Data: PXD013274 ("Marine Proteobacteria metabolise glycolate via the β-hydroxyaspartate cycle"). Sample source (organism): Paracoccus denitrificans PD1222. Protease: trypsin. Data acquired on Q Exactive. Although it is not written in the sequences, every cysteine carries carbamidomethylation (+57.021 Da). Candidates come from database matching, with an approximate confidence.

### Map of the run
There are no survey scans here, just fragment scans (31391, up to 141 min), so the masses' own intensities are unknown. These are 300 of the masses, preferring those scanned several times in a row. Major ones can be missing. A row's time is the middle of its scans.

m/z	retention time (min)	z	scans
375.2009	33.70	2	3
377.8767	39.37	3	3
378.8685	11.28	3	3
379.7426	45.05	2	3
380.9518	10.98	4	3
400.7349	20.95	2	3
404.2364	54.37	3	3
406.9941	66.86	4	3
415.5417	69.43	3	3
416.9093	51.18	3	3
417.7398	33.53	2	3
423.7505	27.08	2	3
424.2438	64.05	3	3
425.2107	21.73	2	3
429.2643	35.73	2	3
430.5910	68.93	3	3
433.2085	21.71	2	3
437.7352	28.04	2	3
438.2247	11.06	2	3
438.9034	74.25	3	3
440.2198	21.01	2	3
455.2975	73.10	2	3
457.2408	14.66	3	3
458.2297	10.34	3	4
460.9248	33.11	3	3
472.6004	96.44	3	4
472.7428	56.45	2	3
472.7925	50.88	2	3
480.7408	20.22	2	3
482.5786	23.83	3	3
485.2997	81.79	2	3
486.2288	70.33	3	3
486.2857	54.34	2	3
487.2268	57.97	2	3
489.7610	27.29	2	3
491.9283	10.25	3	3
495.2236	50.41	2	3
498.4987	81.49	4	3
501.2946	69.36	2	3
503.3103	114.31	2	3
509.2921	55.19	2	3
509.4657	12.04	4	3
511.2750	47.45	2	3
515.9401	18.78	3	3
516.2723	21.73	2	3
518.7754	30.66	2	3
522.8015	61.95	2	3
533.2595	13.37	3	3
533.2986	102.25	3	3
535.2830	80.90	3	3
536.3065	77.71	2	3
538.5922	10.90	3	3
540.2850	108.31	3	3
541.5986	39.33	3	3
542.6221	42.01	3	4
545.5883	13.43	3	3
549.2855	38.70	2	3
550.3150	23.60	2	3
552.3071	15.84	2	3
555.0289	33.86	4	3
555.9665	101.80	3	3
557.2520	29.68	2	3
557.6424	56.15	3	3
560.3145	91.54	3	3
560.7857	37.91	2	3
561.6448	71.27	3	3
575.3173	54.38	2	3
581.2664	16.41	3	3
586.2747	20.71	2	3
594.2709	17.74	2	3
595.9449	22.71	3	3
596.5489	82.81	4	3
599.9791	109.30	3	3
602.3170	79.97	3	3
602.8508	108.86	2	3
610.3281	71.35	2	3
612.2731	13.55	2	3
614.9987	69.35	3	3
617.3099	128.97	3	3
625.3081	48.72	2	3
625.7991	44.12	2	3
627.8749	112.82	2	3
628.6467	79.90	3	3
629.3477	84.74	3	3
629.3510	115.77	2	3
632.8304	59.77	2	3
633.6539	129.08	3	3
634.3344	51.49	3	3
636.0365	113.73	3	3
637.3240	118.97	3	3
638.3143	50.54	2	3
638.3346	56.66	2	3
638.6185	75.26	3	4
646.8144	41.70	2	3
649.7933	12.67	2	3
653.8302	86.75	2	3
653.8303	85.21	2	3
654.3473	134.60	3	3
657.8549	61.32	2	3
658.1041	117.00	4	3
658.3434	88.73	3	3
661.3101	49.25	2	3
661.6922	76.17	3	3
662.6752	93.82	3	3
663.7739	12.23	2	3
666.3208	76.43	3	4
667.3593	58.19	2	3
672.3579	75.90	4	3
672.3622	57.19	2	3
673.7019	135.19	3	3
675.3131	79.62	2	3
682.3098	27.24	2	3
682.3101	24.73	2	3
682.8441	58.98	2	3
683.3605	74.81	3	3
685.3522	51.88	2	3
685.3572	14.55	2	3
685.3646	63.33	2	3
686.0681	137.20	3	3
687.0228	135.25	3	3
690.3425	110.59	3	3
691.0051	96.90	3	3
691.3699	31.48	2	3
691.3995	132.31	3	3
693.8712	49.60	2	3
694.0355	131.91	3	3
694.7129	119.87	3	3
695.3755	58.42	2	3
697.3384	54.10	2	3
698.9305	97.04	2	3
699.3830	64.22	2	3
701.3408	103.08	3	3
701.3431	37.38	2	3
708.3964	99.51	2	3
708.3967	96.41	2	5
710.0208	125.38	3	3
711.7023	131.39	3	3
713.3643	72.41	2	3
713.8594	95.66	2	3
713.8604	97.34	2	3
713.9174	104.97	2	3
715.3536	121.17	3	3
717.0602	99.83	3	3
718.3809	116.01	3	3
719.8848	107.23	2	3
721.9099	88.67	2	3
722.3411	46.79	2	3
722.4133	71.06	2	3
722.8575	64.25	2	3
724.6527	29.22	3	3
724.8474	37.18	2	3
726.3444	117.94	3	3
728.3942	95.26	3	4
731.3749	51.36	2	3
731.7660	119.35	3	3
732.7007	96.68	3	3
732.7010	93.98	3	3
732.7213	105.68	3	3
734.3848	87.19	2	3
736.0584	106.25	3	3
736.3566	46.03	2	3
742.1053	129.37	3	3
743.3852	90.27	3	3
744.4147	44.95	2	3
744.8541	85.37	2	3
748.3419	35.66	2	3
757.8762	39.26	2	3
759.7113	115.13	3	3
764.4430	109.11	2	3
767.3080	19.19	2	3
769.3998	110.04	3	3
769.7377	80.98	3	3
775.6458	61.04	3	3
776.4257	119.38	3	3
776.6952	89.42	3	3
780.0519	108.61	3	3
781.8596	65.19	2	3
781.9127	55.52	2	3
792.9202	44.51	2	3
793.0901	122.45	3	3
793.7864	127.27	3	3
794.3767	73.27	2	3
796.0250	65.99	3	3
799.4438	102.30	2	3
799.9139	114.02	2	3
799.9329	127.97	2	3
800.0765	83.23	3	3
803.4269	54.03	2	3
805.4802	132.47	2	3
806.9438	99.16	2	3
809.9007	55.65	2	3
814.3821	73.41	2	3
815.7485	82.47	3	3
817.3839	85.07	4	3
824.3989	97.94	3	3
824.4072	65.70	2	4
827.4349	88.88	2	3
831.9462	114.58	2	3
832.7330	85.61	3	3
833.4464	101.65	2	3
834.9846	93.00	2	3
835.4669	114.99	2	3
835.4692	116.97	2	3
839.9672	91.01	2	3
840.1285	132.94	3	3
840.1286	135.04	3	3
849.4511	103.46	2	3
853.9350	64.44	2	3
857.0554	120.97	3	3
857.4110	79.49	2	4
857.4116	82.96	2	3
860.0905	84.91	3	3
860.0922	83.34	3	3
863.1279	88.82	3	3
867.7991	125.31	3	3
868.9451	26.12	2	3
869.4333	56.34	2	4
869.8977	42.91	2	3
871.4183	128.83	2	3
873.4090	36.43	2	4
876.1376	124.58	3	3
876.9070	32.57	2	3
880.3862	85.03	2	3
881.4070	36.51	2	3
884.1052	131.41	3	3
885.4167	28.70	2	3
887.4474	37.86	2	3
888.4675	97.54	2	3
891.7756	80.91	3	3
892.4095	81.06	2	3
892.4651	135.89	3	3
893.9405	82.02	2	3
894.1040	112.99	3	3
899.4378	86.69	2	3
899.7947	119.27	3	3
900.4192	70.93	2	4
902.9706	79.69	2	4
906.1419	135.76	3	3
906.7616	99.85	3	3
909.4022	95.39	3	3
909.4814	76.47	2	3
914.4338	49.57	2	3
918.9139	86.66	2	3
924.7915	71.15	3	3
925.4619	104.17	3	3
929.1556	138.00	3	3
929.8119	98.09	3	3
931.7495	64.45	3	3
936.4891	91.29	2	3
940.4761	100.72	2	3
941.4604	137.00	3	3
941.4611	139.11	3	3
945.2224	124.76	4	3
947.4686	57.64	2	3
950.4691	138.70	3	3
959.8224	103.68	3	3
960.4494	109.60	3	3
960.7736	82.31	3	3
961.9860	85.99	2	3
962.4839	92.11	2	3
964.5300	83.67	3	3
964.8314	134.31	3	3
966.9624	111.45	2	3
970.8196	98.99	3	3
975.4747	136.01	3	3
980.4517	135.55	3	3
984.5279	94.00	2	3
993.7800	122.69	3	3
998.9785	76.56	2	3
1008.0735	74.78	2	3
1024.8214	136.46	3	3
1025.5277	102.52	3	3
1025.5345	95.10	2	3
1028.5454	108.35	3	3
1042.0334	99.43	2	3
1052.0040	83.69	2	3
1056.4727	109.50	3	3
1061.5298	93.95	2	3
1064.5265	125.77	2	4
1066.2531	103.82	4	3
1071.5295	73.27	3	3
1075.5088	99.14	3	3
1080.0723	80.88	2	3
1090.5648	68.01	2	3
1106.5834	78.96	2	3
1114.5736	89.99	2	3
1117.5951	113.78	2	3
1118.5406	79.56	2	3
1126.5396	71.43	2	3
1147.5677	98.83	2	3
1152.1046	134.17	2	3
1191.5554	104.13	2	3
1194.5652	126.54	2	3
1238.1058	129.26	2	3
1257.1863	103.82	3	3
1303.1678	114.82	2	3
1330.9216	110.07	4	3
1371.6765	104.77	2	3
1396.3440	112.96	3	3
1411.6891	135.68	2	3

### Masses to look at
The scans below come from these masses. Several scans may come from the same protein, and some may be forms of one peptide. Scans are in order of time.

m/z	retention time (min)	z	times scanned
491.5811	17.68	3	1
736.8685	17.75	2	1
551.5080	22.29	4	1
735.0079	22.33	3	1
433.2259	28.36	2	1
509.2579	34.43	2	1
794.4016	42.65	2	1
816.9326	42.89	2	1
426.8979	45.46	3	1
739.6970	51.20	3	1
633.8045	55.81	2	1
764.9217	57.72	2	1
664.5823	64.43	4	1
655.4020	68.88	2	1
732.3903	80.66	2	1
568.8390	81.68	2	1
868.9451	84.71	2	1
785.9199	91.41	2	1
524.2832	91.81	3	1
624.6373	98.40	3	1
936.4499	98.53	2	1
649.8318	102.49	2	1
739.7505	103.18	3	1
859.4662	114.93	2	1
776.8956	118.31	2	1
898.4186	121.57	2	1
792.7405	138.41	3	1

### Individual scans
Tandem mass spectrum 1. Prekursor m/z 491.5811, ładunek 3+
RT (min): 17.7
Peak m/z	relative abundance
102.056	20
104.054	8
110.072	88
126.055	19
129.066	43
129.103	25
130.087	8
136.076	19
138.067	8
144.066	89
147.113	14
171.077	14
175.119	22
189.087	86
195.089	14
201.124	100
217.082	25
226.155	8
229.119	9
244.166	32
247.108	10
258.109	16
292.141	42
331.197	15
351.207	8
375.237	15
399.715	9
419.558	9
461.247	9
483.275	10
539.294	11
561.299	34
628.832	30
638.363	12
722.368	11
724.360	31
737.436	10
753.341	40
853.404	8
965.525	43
Identified fragments: 147.11 = y1 +K, 244.17 = y2 +P, 331.20 = y3 +S, 539.29 = y5 +AH, 638.36 = y6 +V, 737.44 = y7 +V, 965.53 = y9 +PM, 628.83 = y12 2+ +PGH, 419.56 = y12 3+, 217.08 = b2 +DT, 129.10 = y1-H2O, 130.09 = y1-NH3, 226.16 = y2-H2O, 189.09 = a2, 292.14 = int PGH, 104.05 = imm M, 110.07 = imm H
Best match: DTPGHPMVVAHSPK - secure, 99%
Source protein: Peptidase M20 (Pden_1823, A1B326)
Probably mixed in: GAEYADTVR (2+), giving 129.07 = b2, 175.12 = y1, 258.11 = b3, 375.24 = y3, 561.30 = y5, 724.36 = y6, 853.40 = y7

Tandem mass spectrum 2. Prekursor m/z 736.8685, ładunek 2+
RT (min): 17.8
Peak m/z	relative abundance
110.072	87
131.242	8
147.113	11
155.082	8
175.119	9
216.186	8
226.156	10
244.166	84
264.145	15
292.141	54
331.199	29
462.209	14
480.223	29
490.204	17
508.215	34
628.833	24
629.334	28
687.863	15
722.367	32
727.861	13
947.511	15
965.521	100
The same neutral mass as scan 1, in a different charge state and at about the same time. Shared peaks include that scan's y1, y2, y3, y9 and y12 2+.
Identified fragments: 147.11 = y1 +K, 244.17 = y2 +P, 331.20 = y3 +S, 965.52 = y9, 628.83 = y12 2+ +PGH, 508.22 = b5, 226.16 = y2-H2O, 947.51 = y9-H2O, 490.20 = b5-H2O, 480.22 = a5, 727.86 = prec-H2O 2+, 155.08 = int PG, 292.14 = int PGH, 110.07 = imm H, 629.33 = y12 2+ isotope
Best match: DTPGHPMVVAHSPK - probable, 90%
Source protein: Peptidase M20 (Pden_1823, A1B326)

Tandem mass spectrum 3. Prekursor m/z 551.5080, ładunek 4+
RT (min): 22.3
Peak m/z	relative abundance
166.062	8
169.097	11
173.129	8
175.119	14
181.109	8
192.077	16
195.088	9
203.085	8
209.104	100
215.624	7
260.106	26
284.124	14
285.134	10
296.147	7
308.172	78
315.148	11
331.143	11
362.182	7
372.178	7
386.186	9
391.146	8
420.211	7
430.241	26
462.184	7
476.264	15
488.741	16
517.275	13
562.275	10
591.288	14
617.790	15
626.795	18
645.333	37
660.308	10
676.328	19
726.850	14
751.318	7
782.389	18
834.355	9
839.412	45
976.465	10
Identified fragments: 175.12 = y1 +R, 430.24 = y4 +PAS, 215.62 = y4 2+, 517.28 = y5 +S, 645.33 = y7 +GA, 782.39 = y8 +H, 839.41 = y9 +G, 420.21 = y9 2+, 976.47 = y10 +H, 488.74 = y10 2+, 562.28 = y11 2+ +F, 626.80 = y12 2+ +E, 676.33 = y13 2+ +V, 726.85 = y14 2+ +T, 209.10 = b2 +AH, 308.17 = b3 +V, 476.26 = b5 +PA, 591.29 = b6 +D, 296.15 = b6 2+, 751.32 = b7 +C, 617.79 = y12-H2O 2+, 834.36 = b8-H2O, 181.11 = a2, 169.10 = int PA, 195.09 = int HG, 284.12 = int PAD, 285.13 = int FH
Best match: AHVPADCTVEFHGHGASPASR - secure, 99%
Source protein: Peptidase M20 (Pden_1823, A1B326)

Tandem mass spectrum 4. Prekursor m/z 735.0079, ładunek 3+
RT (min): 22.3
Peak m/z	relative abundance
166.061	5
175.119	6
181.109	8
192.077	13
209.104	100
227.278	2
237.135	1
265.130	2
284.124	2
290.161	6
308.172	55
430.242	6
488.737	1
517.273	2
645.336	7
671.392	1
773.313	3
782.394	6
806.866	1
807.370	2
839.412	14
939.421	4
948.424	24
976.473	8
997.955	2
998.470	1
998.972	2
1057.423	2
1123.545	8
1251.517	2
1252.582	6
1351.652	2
Same neutral mass as scan 3, at another charge and at about the same time. Recurring here: scan 3's y1, y4, y5, y7, y8, y9, y10 and y10 2+.
Identified fragments: 175.12 = y1 +R, 430.24 = y4 +PAS, 517.27 = y5 +S, 645.34 = y7 +GA, 782.39 = y8 +H, 839.41 = y9 +G, 976.47 = y10 +H, 488.74 = y10 2+, 1123.55 = y11 +F, 1252.58 = y12 +E, 1351.65 = y13 +V, 806.87 = y15 2+ +CT, 948.42 = y18 2+ +PAD, 997.96 = y19 2+ +V, 209.10 = b2 +AH, 308.17 = b3 +V, 939.42 = y18-H2O 2+, 290.16 = b3-H2O, 181.11 = a2, 237.14 = int HV, 284.12 = int PAD, 807.37 = y15 2+ isotope
Best match: AHVPADCTVEFHGHGASPASR - secure, 99%
Source protein: Peptidase M20 (Pden_1823, A1B326)

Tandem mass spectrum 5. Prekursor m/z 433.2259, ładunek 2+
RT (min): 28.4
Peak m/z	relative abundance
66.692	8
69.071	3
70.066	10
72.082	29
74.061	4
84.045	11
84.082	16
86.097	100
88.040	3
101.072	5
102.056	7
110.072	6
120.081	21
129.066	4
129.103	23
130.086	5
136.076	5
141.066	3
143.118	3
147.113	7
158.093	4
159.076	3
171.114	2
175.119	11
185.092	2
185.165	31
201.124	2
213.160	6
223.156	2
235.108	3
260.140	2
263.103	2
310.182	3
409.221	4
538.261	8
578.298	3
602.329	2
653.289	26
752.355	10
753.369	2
Identified fragments: 175.12 = y1 +R, 409.22 = y3 +FS, 538.26 = y4 +E, 653.29 = y5 +D, 752.36 = y6 +V, 213.16 = b2 +IV, 158.09 = y1-NH3, 185.17 = a2, 235.11 = int FS, 72.08 = imm V, 84.05 = imm E-H2O, 86.10 = imm L/I, 88.04 = imm D, 102.06 = imm E, 120.08 = imm F
Best match: IVDEFSR - secure, 99%
Source protein: histidine kinase (Pden_4128, A1B9J8)

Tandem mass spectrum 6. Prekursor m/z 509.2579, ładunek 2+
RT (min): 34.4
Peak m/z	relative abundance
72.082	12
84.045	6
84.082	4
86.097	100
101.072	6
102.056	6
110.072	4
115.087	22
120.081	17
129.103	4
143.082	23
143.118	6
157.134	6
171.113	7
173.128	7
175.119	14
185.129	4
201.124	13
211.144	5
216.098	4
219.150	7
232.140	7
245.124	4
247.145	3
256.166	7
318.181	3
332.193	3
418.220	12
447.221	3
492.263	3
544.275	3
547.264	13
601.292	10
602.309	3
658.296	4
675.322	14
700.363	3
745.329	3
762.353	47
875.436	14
Identified fragments: 175.12 = y1 +R, 232.14 = y2 +G, 418.22 = y3 +W, 547.26 = y4 +E, 675.32 = y5 +Q, 762.35 = y6 +S, 875.44 = y7 +L, 143.08 = b2 +AA, 256.17 = b3 +L, 658.30 = y5-NH3, 745.33 = y6-NH3, 115.09 = a2, 157.13 = int AL-CO, 173.13 = int LS-CO, 185.13 = int AL, 201.12 = int LS, 216.10 = int SQ, 84.05 = imm E-H2O, 86.10 = imm L/I, 101.07 = imm Q, 102.06 = imm E
Best match: AALSQEWGR - secure, 99%
Source protein: Peptidase M20 (Pden_1823, A1B326)

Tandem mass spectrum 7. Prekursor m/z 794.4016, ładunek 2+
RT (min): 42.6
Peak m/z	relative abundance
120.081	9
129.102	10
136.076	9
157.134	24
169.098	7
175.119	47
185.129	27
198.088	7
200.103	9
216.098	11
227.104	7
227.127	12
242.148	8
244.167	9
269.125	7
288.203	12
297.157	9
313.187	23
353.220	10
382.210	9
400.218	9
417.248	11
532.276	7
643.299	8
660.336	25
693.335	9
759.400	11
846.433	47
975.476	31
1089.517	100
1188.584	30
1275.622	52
Identified fragments: 175.12 = y1 +R, 288.20 = y2 +I, 417.25 = y3 +E, 532.28 = y4 +D, 660.34 = y5 +Q, 759.40 = y6 +V, 846.43 = y7 +S, 975.48 = y8 +E, 1089.52 = y9 +N, 1188.58 = y10 +V, 1275.62 = y11 +S, 185.13 = b2 +LA, 313.19 = b3 +Q, 400.22 = b4 +S, 643.30 = y5-NH3, 693.34 = y12-H2O 2+, 382.21 = b4-H2O, 157.13 = a2, 198.09 = int QS-H2O, 200.10 = int AQ, 216.10 = int QS
Best match: LAQSVNESVQDEIR - secure, 99%
Source protein: histidine kinase (Pden_4128, A1B9J8)

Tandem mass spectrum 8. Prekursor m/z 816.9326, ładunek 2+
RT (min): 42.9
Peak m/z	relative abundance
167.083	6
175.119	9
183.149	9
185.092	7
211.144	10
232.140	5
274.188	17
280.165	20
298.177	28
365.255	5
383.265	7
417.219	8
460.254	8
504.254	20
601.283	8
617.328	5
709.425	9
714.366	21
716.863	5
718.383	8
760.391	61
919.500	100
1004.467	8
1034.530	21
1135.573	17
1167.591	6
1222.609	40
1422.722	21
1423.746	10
Identified fragments: 175.12 = y1 +R, 274.19 = y2 +V, 460.25 = y4 +GE, 919.50 = y8, 1034.53 = y9 +D, 1135.57 = y10 +T, 1222.61 = y11 +S, 1422.72 = y13 +SI, 760.39 = y14 2+ +P, 211.14 = b2 +IP, 298.18 = b3 +S, 714.37 = b7, 280.17 = b3-H2O, 183.15 = a2, 167.08 = int PS-H2O, 185.09 = int PS, 601.28 = int PSISTD
Best match: IPSISTDPAYKGEVR - secure, 99%
Source protein: Peptidase M20 (Pden_1823, A1B326)

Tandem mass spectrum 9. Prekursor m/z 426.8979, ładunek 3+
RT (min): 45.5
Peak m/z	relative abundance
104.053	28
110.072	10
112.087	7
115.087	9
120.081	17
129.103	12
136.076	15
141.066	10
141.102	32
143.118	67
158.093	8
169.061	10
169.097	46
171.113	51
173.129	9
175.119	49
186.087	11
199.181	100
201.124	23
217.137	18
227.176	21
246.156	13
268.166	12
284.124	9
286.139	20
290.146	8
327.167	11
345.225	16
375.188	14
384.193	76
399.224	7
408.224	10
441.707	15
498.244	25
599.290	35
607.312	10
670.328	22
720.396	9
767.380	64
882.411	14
Identified fragments: 175.12 = y1 +R, 290.15 = y2 +D, 498.24 = y4 +AH, 599.29 = y5 +T, 670.33 = y6 +A, 767.38 = y7 +P, 384.19 = y7 2+, 882.41 = y8 +D, 441.71 = y8 2+, 227.18 = b2 +LL, 158.09 = y1-NH3, 375.19 = y7-H2O 2+, 199.18 = a2, 141.10 = int PA-CO, 143.12 = int LG-CO, 169.10 = int PA, 171.11 = int LG, 284.12 = int DPA, 286.14 = int GLD, 399.22 = int LGLD, 110.07 = imm H, 112.09 = imm R-NH3
Best match: LLGLDPATAHDR - secure, 99%
Source protein: histidine kinase (Pden_4128, A1B9J8)

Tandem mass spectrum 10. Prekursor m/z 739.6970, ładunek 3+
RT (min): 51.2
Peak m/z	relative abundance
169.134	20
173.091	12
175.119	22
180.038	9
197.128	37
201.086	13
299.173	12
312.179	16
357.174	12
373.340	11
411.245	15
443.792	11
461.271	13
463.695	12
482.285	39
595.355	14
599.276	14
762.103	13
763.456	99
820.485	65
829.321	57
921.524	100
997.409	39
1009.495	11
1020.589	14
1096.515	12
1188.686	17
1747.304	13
Identified fragments: 175.12 = y1 +R, 312.18 = y2 +H, 411.25 = y3 +V, 482.29 = y4 +A, 763.46 = y7 +PAL, 820.49 = y8 +G, 921.52 = y9 +T, 461.27 = y9 2+, 1020.59 = y10 +V, 1188.69 = y12 +PA, 201.09 = b2 +AE, 173.09 = a2, 169.13 = int PV-CO, 197.13 = int PV
Best match: AEPVGTEDDDPAVTGPALAVHR - probable, 90%
Source protein: 5'-Nucleotidase domain protein (Pden_1811, A1B314)

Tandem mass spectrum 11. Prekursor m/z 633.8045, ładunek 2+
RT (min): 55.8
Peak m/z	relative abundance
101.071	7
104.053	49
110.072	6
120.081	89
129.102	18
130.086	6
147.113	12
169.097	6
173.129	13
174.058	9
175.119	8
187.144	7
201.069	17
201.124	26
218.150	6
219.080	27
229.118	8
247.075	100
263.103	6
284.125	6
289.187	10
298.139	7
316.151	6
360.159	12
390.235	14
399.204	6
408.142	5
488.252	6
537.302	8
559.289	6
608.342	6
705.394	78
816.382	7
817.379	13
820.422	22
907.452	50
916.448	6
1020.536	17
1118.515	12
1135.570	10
Identified fragments: 147.11 = y1 +K, 218.15 = y2 +A, 289.19 = y3 +A, 390.24 = y4 +T, 537.30 = y5 +F, 608.34 = y6 +A, 705.39 = y7 +P, 820.42 = y8 +D, 907.45 = y9 +S, 1020.54 = y10 +I, 1135.57 = y11 +D, 247.08 = b2 +MD, 360.16 = b3 +I, 129.10 = y1-H2O, 130.09 = y1-NH3, 201.12 = y2-NH3, 219.08 = a2, 169.10 = int PA, 229.12 = int DI, 284.13 = int DPA, 298.14 = int DIS-H2O, 316.15 = int DIS, 488.25 = int PAFTA, 559.29 = int PAFTAA, 104.05 = imm M, 120.08 = imm F
Best match: MDISDPAFTAAK - secure, 99%
Source protein: Peptidase M20 (Pden_1823, A1B326)

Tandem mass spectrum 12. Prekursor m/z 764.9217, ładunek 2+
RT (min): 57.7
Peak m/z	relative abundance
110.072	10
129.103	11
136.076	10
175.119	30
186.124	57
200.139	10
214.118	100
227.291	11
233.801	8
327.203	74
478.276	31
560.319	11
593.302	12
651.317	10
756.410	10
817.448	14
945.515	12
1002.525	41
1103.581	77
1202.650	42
Identified fragments: 175.12 = y1 +R, 560.32 = y6, 817.45 = y9 +SGI, 945.52 = y11 +GA, 1002.53 = y12 +G, 1103.58 = y13 +T, 1202.65 = y14 +V, 214.12 = b2 +NV, 327.20 = b3 +L, 186.12 = a2, 756.41 = prec-NH3 2+
Best match: NVLVTGGASGIGGGITR - probable, 90%
Source protein: Short-chain dehydrogenase/reductase SDR (Pden_5053, A1BC69)

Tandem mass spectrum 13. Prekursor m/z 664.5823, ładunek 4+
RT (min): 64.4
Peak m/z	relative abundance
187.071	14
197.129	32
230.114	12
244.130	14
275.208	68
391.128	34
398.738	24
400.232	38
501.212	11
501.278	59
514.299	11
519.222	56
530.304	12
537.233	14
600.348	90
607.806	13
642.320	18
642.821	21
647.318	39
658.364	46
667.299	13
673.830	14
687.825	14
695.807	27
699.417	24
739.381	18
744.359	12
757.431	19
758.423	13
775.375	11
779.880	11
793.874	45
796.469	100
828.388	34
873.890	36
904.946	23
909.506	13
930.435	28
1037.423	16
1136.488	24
Identified fragments: 400.23 = y4, 501.28 = y5 +T, 600.35 = y6 +V, 699.42 = y7 +V, 796.47 = y8 +P, 398.74 = y8 2+, 187.07 = b2 +GE, 667.30 = b13 2+, 695.81 = b14 2+ +G, 793.87 = b16 2+ +PV, 873.89 = b17 2+ +C, 930.44 = b18 2+ +L, 230.11 = a3, 197.13 = int PV
Best match: GEADPRPAMAAHEGPVCLPVVTGPAR - probable, 90%
Source protein: 5-formyltetrahydrofolate cyclo-ligase (Pden_1385, A1B1U2)

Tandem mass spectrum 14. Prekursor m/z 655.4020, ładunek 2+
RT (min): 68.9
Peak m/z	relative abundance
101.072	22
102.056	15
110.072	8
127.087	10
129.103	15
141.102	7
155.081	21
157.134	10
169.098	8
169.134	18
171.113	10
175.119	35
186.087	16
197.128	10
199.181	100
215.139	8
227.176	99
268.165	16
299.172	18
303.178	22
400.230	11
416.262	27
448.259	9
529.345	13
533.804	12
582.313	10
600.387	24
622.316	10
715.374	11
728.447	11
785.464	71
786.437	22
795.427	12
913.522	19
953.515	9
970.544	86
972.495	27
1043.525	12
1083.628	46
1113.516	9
Identified fragments: 175.12 = y1 +R, 303.18 = y2 +Q, 416.26 = y3 +I, 529.35 = y4 +L, 600.39 = y5 +A, 728.45 = y6 +Q, 785.46 = y7 +G, 913.52 = y8 +Q, 970.54 = y9 +G, 1083.63 = y10 +L, 227.18 = b2 +LL, 953.52 = y9-NH3, 533.80 = y10-NH3 2+, 199.18 = a2, 171.11 = int LG, 186.09 = int GQ, 299.17 = int LGQ, 101.07 = imm Q
Best match: LLLGQGQALIQR - secure, 99%
Source protein: histidine kinase (Pden_4128, A1B9J8)
Probably mixed in: GPLAWADTVGPAR (2+), giving 155.08 = b2, 268.17 = b3, 400.23 = y4, 715.37 = y7, 972.50 = y9, 1043.53 = y10

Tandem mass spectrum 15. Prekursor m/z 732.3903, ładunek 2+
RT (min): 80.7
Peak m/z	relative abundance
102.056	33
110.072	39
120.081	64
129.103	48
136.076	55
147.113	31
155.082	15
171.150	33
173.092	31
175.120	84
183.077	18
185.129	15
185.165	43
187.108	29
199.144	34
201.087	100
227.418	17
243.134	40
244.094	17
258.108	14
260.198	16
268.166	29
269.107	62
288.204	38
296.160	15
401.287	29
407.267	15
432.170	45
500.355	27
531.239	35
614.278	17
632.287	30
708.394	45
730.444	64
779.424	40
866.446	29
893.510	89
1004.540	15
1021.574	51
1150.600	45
Identified fragments: 175.12 = y1 +R, 288.20 = y2 +I, 401.29 = y3 +I, 500.36 = y4 +V, 730.44 = y6 +TE, 893.51 = y7 +Y, 1021.57 = y8 +Q, 1150.60 = y9 +E, 201.09 = b2 +EA, 1004.54 = y8-NH3, 183.08 = b2-H2O, 296.16 = b3-H2O, 102.06 = a1, 173.09 = a2, 185.13 = int AL, 243.13 = int LE, 258.11 = int EQ, 136.08 = imm Y
Best match: EALEQYTEVIIR - secure, 99%
Source protein: histidine kinase (Pden_4128, A1B9J8)
Probably mixed in: MHYVTPDSLNEQASVDFLK (3+), giving 147.11 = y1, 260.20 = y2, 269.11 = b2, 407.27 = y3, 432.17 = b3, 531.24 = b4, 632.29 = b5, 708.39 = y6, 779.42 = y7

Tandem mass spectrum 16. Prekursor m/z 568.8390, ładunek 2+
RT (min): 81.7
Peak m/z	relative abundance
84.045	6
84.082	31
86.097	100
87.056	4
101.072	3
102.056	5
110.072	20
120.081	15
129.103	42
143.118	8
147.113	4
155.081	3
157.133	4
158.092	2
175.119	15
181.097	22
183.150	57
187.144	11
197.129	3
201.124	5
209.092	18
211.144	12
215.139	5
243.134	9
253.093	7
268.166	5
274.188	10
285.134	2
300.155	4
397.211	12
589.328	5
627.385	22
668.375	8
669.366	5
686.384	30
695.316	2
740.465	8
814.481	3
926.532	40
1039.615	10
Identified fragments: 175.12 = y1 +R, 627.39 = y5, 740.47 = y6 +I, 926.53 = y8 +GE, 1039.62 = y9 +I, 211.14 = b2 +PI, 268.17 = b3 +G, 397.21 = b4 +E, 158.09 = y1-NH3, 183.15 = a2, 215.14 = int EI-CO, 243.13 = int EI, 300.16 = int IGE, 84.05 = imm E-H2O, 86.10 = imm L/I, 102.06 = imm E
Best match: PIGEIPELIR - probable, 85%

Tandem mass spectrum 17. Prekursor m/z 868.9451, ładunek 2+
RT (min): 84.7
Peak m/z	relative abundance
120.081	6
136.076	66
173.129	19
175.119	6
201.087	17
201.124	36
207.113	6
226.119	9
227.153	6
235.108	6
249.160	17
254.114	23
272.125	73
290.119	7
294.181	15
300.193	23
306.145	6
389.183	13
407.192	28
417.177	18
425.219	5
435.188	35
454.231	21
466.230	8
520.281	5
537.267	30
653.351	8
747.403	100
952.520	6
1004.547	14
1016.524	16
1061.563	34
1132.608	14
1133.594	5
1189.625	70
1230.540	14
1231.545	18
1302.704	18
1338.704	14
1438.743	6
Identified fragments: 294.18 = y2 +FK, 466.23 = y4 +GD, 537.27 = y5 +A, 747.40 = y7 +PI, 1004.55 = y10 +GSI, 1061.56 = y11 +G, 1132.61 = y12 +A, 1189.63 = y13 +G, 1302.70 = y14 +I, 201.09 = b2 +EA, 272.13 = b3 +A, 435.19 = b4 +Y, 254.11 = b3-H2O, 417.18 = b4-H2O, 407.19 = a4, 173.13 = int SI-CO, 201.12 = int SI, 207.11 = int AY-CO, 235.11 = int AY, 306.15 = int AAY, 454.23 = int PIAGD, 120.08 = imm F, 136.08 = imm Y
Best match: EAAYIGAGGSIPIAGDFK - secure, 99%
Source protein: Peptidase M20 (Pden_1823, A1B326)

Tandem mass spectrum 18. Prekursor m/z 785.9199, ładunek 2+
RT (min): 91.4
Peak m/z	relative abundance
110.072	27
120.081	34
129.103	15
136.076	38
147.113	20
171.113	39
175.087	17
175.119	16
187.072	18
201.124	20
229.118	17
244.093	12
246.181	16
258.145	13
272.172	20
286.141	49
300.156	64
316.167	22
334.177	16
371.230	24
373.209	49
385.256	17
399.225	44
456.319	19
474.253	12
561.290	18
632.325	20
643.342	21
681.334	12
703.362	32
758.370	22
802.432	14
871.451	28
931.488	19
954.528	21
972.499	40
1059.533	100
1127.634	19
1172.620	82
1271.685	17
Identified fragments: 175.12 = y1 +R, 272.17 = y2 +P, 385.26 = y3 +L, 643.34 = y5 +EE, 758.37 = y6 +D, 871.45 = y7 +L, 972.50 = y8 +T, 1059.53 = y9 +S, 1172.62 = y10 +L, 1271.69 = y11 +V, 171.11 = b2 +IG, 300.16 = b3 +E, 399.23 = b4 +V, 371.23 = a4, 187.07 = int GE, 201.12 = int LS, 229.12 = int EV, 286.14 = int GEV
Best match: IGEVLSTLDEELPR - secure, 99%
Source protein: Peptidase M20 (Pden_1823, A1B326)
Probably mixed in: VSFVASTEGGMDIEEVAASTPEK (3+), giving 147.11 = y1, 334.18 = b3, 373.21 = y3, 474.25 = y4, 561.29 = y5, 632.33 = y6, 703.36 = y7, 802.43 = y8

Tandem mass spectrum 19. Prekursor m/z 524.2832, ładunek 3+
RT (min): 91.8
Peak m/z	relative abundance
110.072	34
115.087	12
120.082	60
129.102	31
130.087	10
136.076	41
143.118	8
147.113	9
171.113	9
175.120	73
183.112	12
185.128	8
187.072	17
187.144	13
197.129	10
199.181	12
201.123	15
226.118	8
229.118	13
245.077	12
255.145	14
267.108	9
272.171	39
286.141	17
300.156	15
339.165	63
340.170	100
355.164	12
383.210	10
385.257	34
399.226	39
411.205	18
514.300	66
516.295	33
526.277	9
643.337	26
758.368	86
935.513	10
Same neutral mass as scan 18, at another charge and at about the same time. Recurring here: scan 18's b2, b3, b4, y1, y2, y3, y5 and y6.
Identified fragments: 175.12 = y1 +R, 272.17 = y2 +P, 385.26 = y3 +L, 514.30 = y4 +E, 643.34 = y5 +E, 758.37 = y6 +D, 171.11 = b2 +IG, 300.16 = b3 +E, 399.23 = b4 +V, 255.15 = y2-NH3, 143.12 = a2, 183.11 = int LS-H2O, 187.07 = int GE, 201.12 = int LS, 229.12 = int EV, 245.08 = int DE, 286.14 = int GEV
Best match: IGEVLSTLDEELPR - secure, 99%
Source protein: Peptidase M20 (Pden_1823, A1B326)

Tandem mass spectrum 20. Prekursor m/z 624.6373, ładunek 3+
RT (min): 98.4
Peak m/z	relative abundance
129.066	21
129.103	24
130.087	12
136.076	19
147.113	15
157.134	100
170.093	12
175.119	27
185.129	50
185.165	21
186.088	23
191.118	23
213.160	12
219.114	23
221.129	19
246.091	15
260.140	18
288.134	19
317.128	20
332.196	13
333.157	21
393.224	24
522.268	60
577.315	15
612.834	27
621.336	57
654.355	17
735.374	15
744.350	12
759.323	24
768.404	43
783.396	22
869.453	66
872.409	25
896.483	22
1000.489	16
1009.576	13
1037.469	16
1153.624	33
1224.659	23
Identified fragments: 175.12 = y1 +R, 393.22 = y3 +AF, 522.27 = y4 +E, 621.34 = y5 +V, 768.40 = y6 +F, 869.45 = y7 +T, 1000.49 = y8 +M, 129.07 = b2 +GA, 759.32 = b8, 872.41 = b9 +L
Best match: GASDDKGQLMTFVEAFR - secure, 99%
Source protein: Peptidase M20 (Pden_1823, A1B326)
Probably mixed in: ALFANMAGSLIEHEQIK (3+), giving 147.11 = y1, 185.13 = b2, 332.20 = b3, 654.36 = y5, 783.40 = y6, 896.48 = y7, 1153.62 = y10, 1224.66 = y11

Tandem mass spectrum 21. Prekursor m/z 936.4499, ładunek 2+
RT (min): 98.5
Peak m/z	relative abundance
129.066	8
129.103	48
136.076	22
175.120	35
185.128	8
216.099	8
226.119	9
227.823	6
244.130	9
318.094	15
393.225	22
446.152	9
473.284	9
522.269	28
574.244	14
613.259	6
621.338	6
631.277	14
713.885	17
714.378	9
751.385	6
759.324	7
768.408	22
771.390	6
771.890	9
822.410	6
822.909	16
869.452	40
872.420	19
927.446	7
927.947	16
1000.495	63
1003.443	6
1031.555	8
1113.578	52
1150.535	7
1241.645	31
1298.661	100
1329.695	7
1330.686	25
The same neutral mass as scan 20, at another charge and at about the same time. Shared peaks include scan 20's b9, y1, y3, y4, y5, y6, y7 and y8.
Identified fragments: 175.12 = y1 +R, 393.23 = y3 +AF, 522.27 = y4 +E, 621.34 = y5 +V, 768.41 = y6 +F, 869.45 = y7 +T, 1000.50 = y8 +M, 1113.58 = y9 +L, 1241.65 = y10 +Q, 1298.66 = y11 +G, 713.89 = y12 2+ +K, 771.39 = y13 2+ +D, 129.07 = b2 +GA, 216.10 = b3 +S, 446.15 = b5 +DD, 574.24 = b6 +K, 631.28 = b7 +G, 759.32 = b8 +Q, 872.42 = b9 +L, 1003.44 = b10 +M, 751.39 = y6-NH3, 613.26 = b7-H2O, 927.45 = prec-H2O 2+, 927.95 = prec-NH3 2+, 244.13 = int DK, 318.09 = int SDD, 771.89 = y13 2+ isotope
Best match: GASDDKGQLMTFVEAFR - secure, 99%
Source protein: Peptidase M20 (Pden_1823, A1B326)

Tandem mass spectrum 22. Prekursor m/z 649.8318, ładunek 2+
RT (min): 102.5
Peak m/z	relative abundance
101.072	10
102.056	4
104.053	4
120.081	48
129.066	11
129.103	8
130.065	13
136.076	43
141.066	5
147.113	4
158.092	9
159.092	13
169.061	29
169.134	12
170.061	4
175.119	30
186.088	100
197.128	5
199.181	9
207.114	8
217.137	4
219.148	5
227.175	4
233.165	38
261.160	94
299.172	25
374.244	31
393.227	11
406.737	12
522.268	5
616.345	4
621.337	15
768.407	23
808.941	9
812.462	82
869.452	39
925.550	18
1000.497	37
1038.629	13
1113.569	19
Against scan 21, this peptide measures about 573.24 Da lighter. The peaks in common include scan 21's y1, y3, y4, y5, y6, y7, y8 and y9. Shifted by that mass: that scan's b8 to 186.09 (b2 here).
Identified fragments: 175.12 = y1 +R, 393.23 = y3 +AF, 522.27 = y4 +E, 621.34 = y5 +V, 768.41 = y6 +F, 869.45 = y7 +T, 1000.50 = y8 +M, 1113.57 = y9 +L, 186.09 = b2 +GQ, 299.17 = b3 +L, 169.06 = b2-NH3, 158.09 = a2, 101.07 = imm Q, 102.06 = imm E, 104.05 = imm M, 120.08 = imm F
Best match: GQLMTFVEAFR - secure, 99%
Source protein: Peptidase M20 (Pden_1823, A1B326)
Probably mixed in: IFILPVEQAIR (2+), giving 261.16 = b2, 374.24 = b3, 616.35 = y5, 812.46 = y7, 925.55 = y8, 1038.63 = y9

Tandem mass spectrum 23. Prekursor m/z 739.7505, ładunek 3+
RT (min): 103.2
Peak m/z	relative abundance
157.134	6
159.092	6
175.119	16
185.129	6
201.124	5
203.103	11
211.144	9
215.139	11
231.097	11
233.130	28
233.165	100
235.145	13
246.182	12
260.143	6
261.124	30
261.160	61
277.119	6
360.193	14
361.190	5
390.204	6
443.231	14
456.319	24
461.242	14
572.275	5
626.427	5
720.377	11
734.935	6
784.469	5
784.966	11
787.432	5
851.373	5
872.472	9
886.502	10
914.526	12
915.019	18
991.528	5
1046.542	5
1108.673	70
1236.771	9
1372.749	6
Identified fragments: 246.18 = y2 +VK, 456.32 = y4 +PI, 626.43 = y6 +GL, 1108.67 = y12, 1236.77 = y13 +K, 734.94 = y15 2+ +TM, 784.47 = y16 2+ +V, 914.53 = y18 2+ +PY, 261.16 = b2 +LF, 390.20 = b3 +E, 872.47 = b17-H2O 2+, 233.17 = a2, 201.12 = int VT, 211.14 = int LP, 233.13 = int PY-CO, 260.14 = int MK, 261.12 = int PY, 277.12 = int FE, 360.19 = int PYV, 361.19 = int TMK, 461.24 = int PYVT, 720.38 = int PYVTMK, 915.02 = y18 2+ isotope
Best match: LFEPYVTMKPGGTGLGLPIVK - probable, 90%
Source protein: histidine kinase (Pden_4128, A1B9J8)

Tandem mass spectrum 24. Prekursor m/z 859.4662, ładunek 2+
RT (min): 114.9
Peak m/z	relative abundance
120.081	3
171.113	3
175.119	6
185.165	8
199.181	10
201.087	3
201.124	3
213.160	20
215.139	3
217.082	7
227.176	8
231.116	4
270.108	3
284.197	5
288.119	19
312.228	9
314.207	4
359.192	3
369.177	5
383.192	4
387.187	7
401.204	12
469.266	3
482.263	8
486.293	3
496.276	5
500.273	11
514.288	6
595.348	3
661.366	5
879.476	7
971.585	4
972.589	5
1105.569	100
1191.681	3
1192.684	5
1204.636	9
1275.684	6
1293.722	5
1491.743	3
Identified fragments: 175.12 = y1 +R, 661.37 = y5, 879.48 = y7 +FA, 1105.57 = y9 +PE, 1204.64 = y10 +V, 1275.68 = y11 +A, 1491.74 = y13 +SE, 227.18 = b2 +LL, 314.21 = b3 +S, 514.29 = b5 +EA, 496.28 = b5-H2O, 595.35 = b6-H2O, 199.18 = a2, 486.29 = a5, 171.11 = int AV, 201.09 = int EA, 201.12 = int LS, 217.08 = int SE, 270.11 = int SEA-H2O, 288.12 = int SEA, 387.19 = int SEAV, 401.20 = int LSEA, 120.08 = imm F
Best match: LLSEAVPEFAPLFER - secure, 99%
Source protein: histidine kinase (Pden_4128, A1B9J8)

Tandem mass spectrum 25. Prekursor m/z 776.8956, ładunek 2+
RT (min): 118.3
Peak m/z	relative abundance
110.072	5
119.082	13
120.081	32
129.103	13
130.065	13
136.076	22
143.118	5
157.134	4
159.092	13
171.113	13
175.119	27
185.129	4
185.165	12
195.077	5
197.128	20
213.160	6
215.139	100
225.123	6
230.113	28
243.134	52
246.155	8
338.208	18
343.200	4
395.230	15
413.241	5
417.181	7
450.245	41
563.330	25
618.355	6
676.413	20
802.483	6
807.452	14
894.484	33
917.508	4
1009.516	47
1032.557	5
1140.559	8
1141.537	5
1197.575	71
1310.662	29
Identified fragments: 175.12 = y1 +R, 246.16 = y2 +A, 450.25 = y4 +GF, 563.33 = y5 +I, 676.41 = y6 +L, 807.45 = y7 +M, 894.48 = y8 +S, 1009.52 = y9 +D, 1140.56 = y10 +M, 1197.58 = y11 +G, 1310.66 = y12 +L, 243.13 = b2 +EI, 413.24 = b4 +LG, 225.12 = b2-H2O, 338.21 = b3-H2O, 395.23 = b4-H2O, 215.14 = a2, 143.12 = int LG-CO, 171.11 = int LG, 417.18 = int LGMD, 120.08 = imm F
Best match: EILGMDSMLIGFAR - secure, 99%
Source protein: Peptidase M20 (Pden_1823, A1B326)

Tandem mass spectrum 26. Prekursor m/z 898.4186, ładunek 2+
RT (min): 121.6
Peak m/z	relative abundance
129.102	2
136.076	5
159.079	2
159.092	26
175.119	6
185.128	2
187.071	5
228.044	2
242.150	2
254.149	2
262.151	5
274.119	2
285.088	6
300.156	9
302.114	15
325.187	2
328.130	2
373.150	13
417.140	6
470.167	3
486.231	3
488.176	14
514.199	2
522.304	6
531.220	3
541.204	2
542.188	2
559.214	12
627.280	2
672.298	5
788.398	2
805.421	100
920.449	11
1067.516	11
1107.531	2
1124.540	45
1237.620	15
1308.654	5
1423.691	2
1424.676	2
Identified fragments: 175.12 = y1 +R, 262.15 = y2 +S, 522.30 = y4 +FL, 805.42 = y7 +PGE, 920.45 = y8 +D, 1067.52 = y9 +F, 1124.54 = y10 +G, 1237.62 = y11 +L, 1308.65 = y12 +A, 1423.69 = y13 +D, 187.07 = b2 +AD, 373.15 = b3 +W, 488.18 = b4 +D, 559.21 = b5 +A, 672.30 = b6 +L, 788.40 = y7-NH3, 470.17 = b4-H2O, 541.20 = b5-H2O, 159.08 = a2, 531.22 = a5, 185.13 = int AL, 242.15 = int ALG, 274.12 = int DW-CO, 300.16 = int DAL, 302.11 = int DW, 417.14 = int DWD, 159.09 = imm W
Best match: ADWDALGFDPGEFLSR - secure, 99%
Source protein: Peptidase M20 (Pden_1823, A1B326)

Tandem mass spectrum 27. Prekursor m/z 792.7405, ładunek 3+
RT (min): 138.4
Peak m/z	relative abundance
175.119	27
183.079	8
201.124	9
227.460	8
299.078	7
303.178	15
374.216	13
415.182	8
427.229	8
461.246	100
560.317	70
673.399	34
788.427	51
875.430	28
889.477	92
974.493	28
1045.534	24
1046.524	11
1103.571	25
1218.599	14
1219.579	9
Identified fragments: 175.12 = y1 +R, 303.18 = y2 +Q, 374.22 = y3 +A, 461.25 = y4 +S, 560.32 = y5 +V, 673.40 = y6 +L, 788.43 = y7 +D, 889.48 = y8 +T, 1103.57 = y10 +DV, 1218.60 = y11 +D, 427.23 = b6, 875.43 = b10, 974.49 = b11 +V, 1045.53 = b12 +A, 201.12 = int VT, 415.18 = int ALDD
Best match: GAAGGLEGYVVALDDVTDLVSAQR - secure, 99%
Source protein: histidine kinase (Pden_4128, A1B9J8)

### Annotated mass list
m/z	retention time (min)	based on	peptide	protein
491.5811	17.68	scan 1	DTPGHPMVVAHSPK	Peptidase M20 (A1B326)
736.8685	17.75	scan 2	DTPGHPMVVAHSPK	Peptidase M20 (A1B326)
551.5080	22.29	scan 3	AHVPADCTVEFHGHGASPASR	Peptidase M20 (A1B326)
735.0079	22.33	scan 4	AHVPADCTVEFHGHGASPASR	Peptidase M20 (A1B326)
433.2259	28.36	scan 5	IVDEFSR	histidine kinase (A1B9J8)
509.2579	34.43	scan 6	AALSQEWGR	Peptidase M20 (A1B326)
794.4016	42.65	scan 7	LAQSVNESVQDEIR	histidine kinase (A1B9J8)
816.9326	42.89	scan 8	IPSISTDPAYKGEVR	Peptidase M20 (A1B326)
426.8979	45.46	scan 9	LLGLDPATAHDR	histidine kinase (A1B9J8)
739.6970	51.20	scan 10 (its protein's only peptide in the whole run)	AEPVGTEDDDPAVTGPALAVHR	5'-Nucleotidase domain protein (A1B314) (rests on one peptide)
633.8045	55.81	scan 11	MDISDPAFTAAK	Peptidase M20 (A1B326)
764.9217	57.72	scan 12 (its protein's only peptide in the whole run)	NVLVTGGASGIGGGITR	Short-chain dehydrogenase/reductase SDR (A1BC69) (rests on one peptide)
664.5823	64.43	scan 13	GEADPRPAMAAHEGPVCLPVVTGPAR	5-formyltetrahydrofolate cyclo-ligase (A1B1U2)
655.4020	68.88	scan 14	LLLGQGQALIQR	histidine kinase (A1B9J8)
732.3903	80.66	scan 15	EALEQYTEVIIR	histidine kinase (A1B9J8)
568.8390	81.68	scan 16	PIGEIPELIR	-
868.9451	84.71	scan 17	EAAYIGAGGSIPIAGDFK	Peptidase M20 (A1B326)
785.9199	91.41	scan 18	IGEVLSTLDEELPR	Peptidase M20 (A1B326)
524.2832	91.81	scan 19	IGEVLSTLDEELPR	Peptidase M20 (A1B326)
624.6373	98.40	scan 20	GASDDKGQLMTFVEAFR	Peptidase M20 (A1B326)
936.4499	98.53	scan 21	GASDDKGQLMTFVEAFR	Peptidase M20 (A1B326)
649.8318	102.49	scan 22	GQLMTFVEAFR	Peptidase M20 (A1B326)
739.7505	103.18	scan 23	LFEPYVTMKPGGTGLGLPIVK	histidine kinase (A1B9J8)
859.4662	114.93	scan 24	LLSEAVPEFAPLFER	histidine kinase (A1B9J8)
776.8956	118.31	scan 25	EILGMDSMLIGFAR	Peptidase M20 (A1B326)
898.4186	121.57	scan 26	ADWDALGFDPGEFLSR	Peptidase M20 (A1B326)
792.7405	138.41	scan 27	GAAGGLEGYVVALDDVTDLVSAQR	histidine kinase (A1B9J8)

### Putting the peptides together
- Scans 1, 2, 3, 4, 6, 8, 11, 17, 18, 19, 20, 21, 22, 25 and 26: 11 peptides of Peptidase M20 (Pden_1823, A1B326). These scans cover residues 7-20, 31-45, 66-79, 124-140, 268-283 and 356-429 of its 461 residues.
- Scans 5, 7, 9, 14, 15, 23, 24 and 27: 8 peptides of histidine kinase (Pden_4128, A1B9J8). These scans cover residues 185-196, 424-464, 483-506, 548-559, 567-573 and 683-703 of its 752 residues.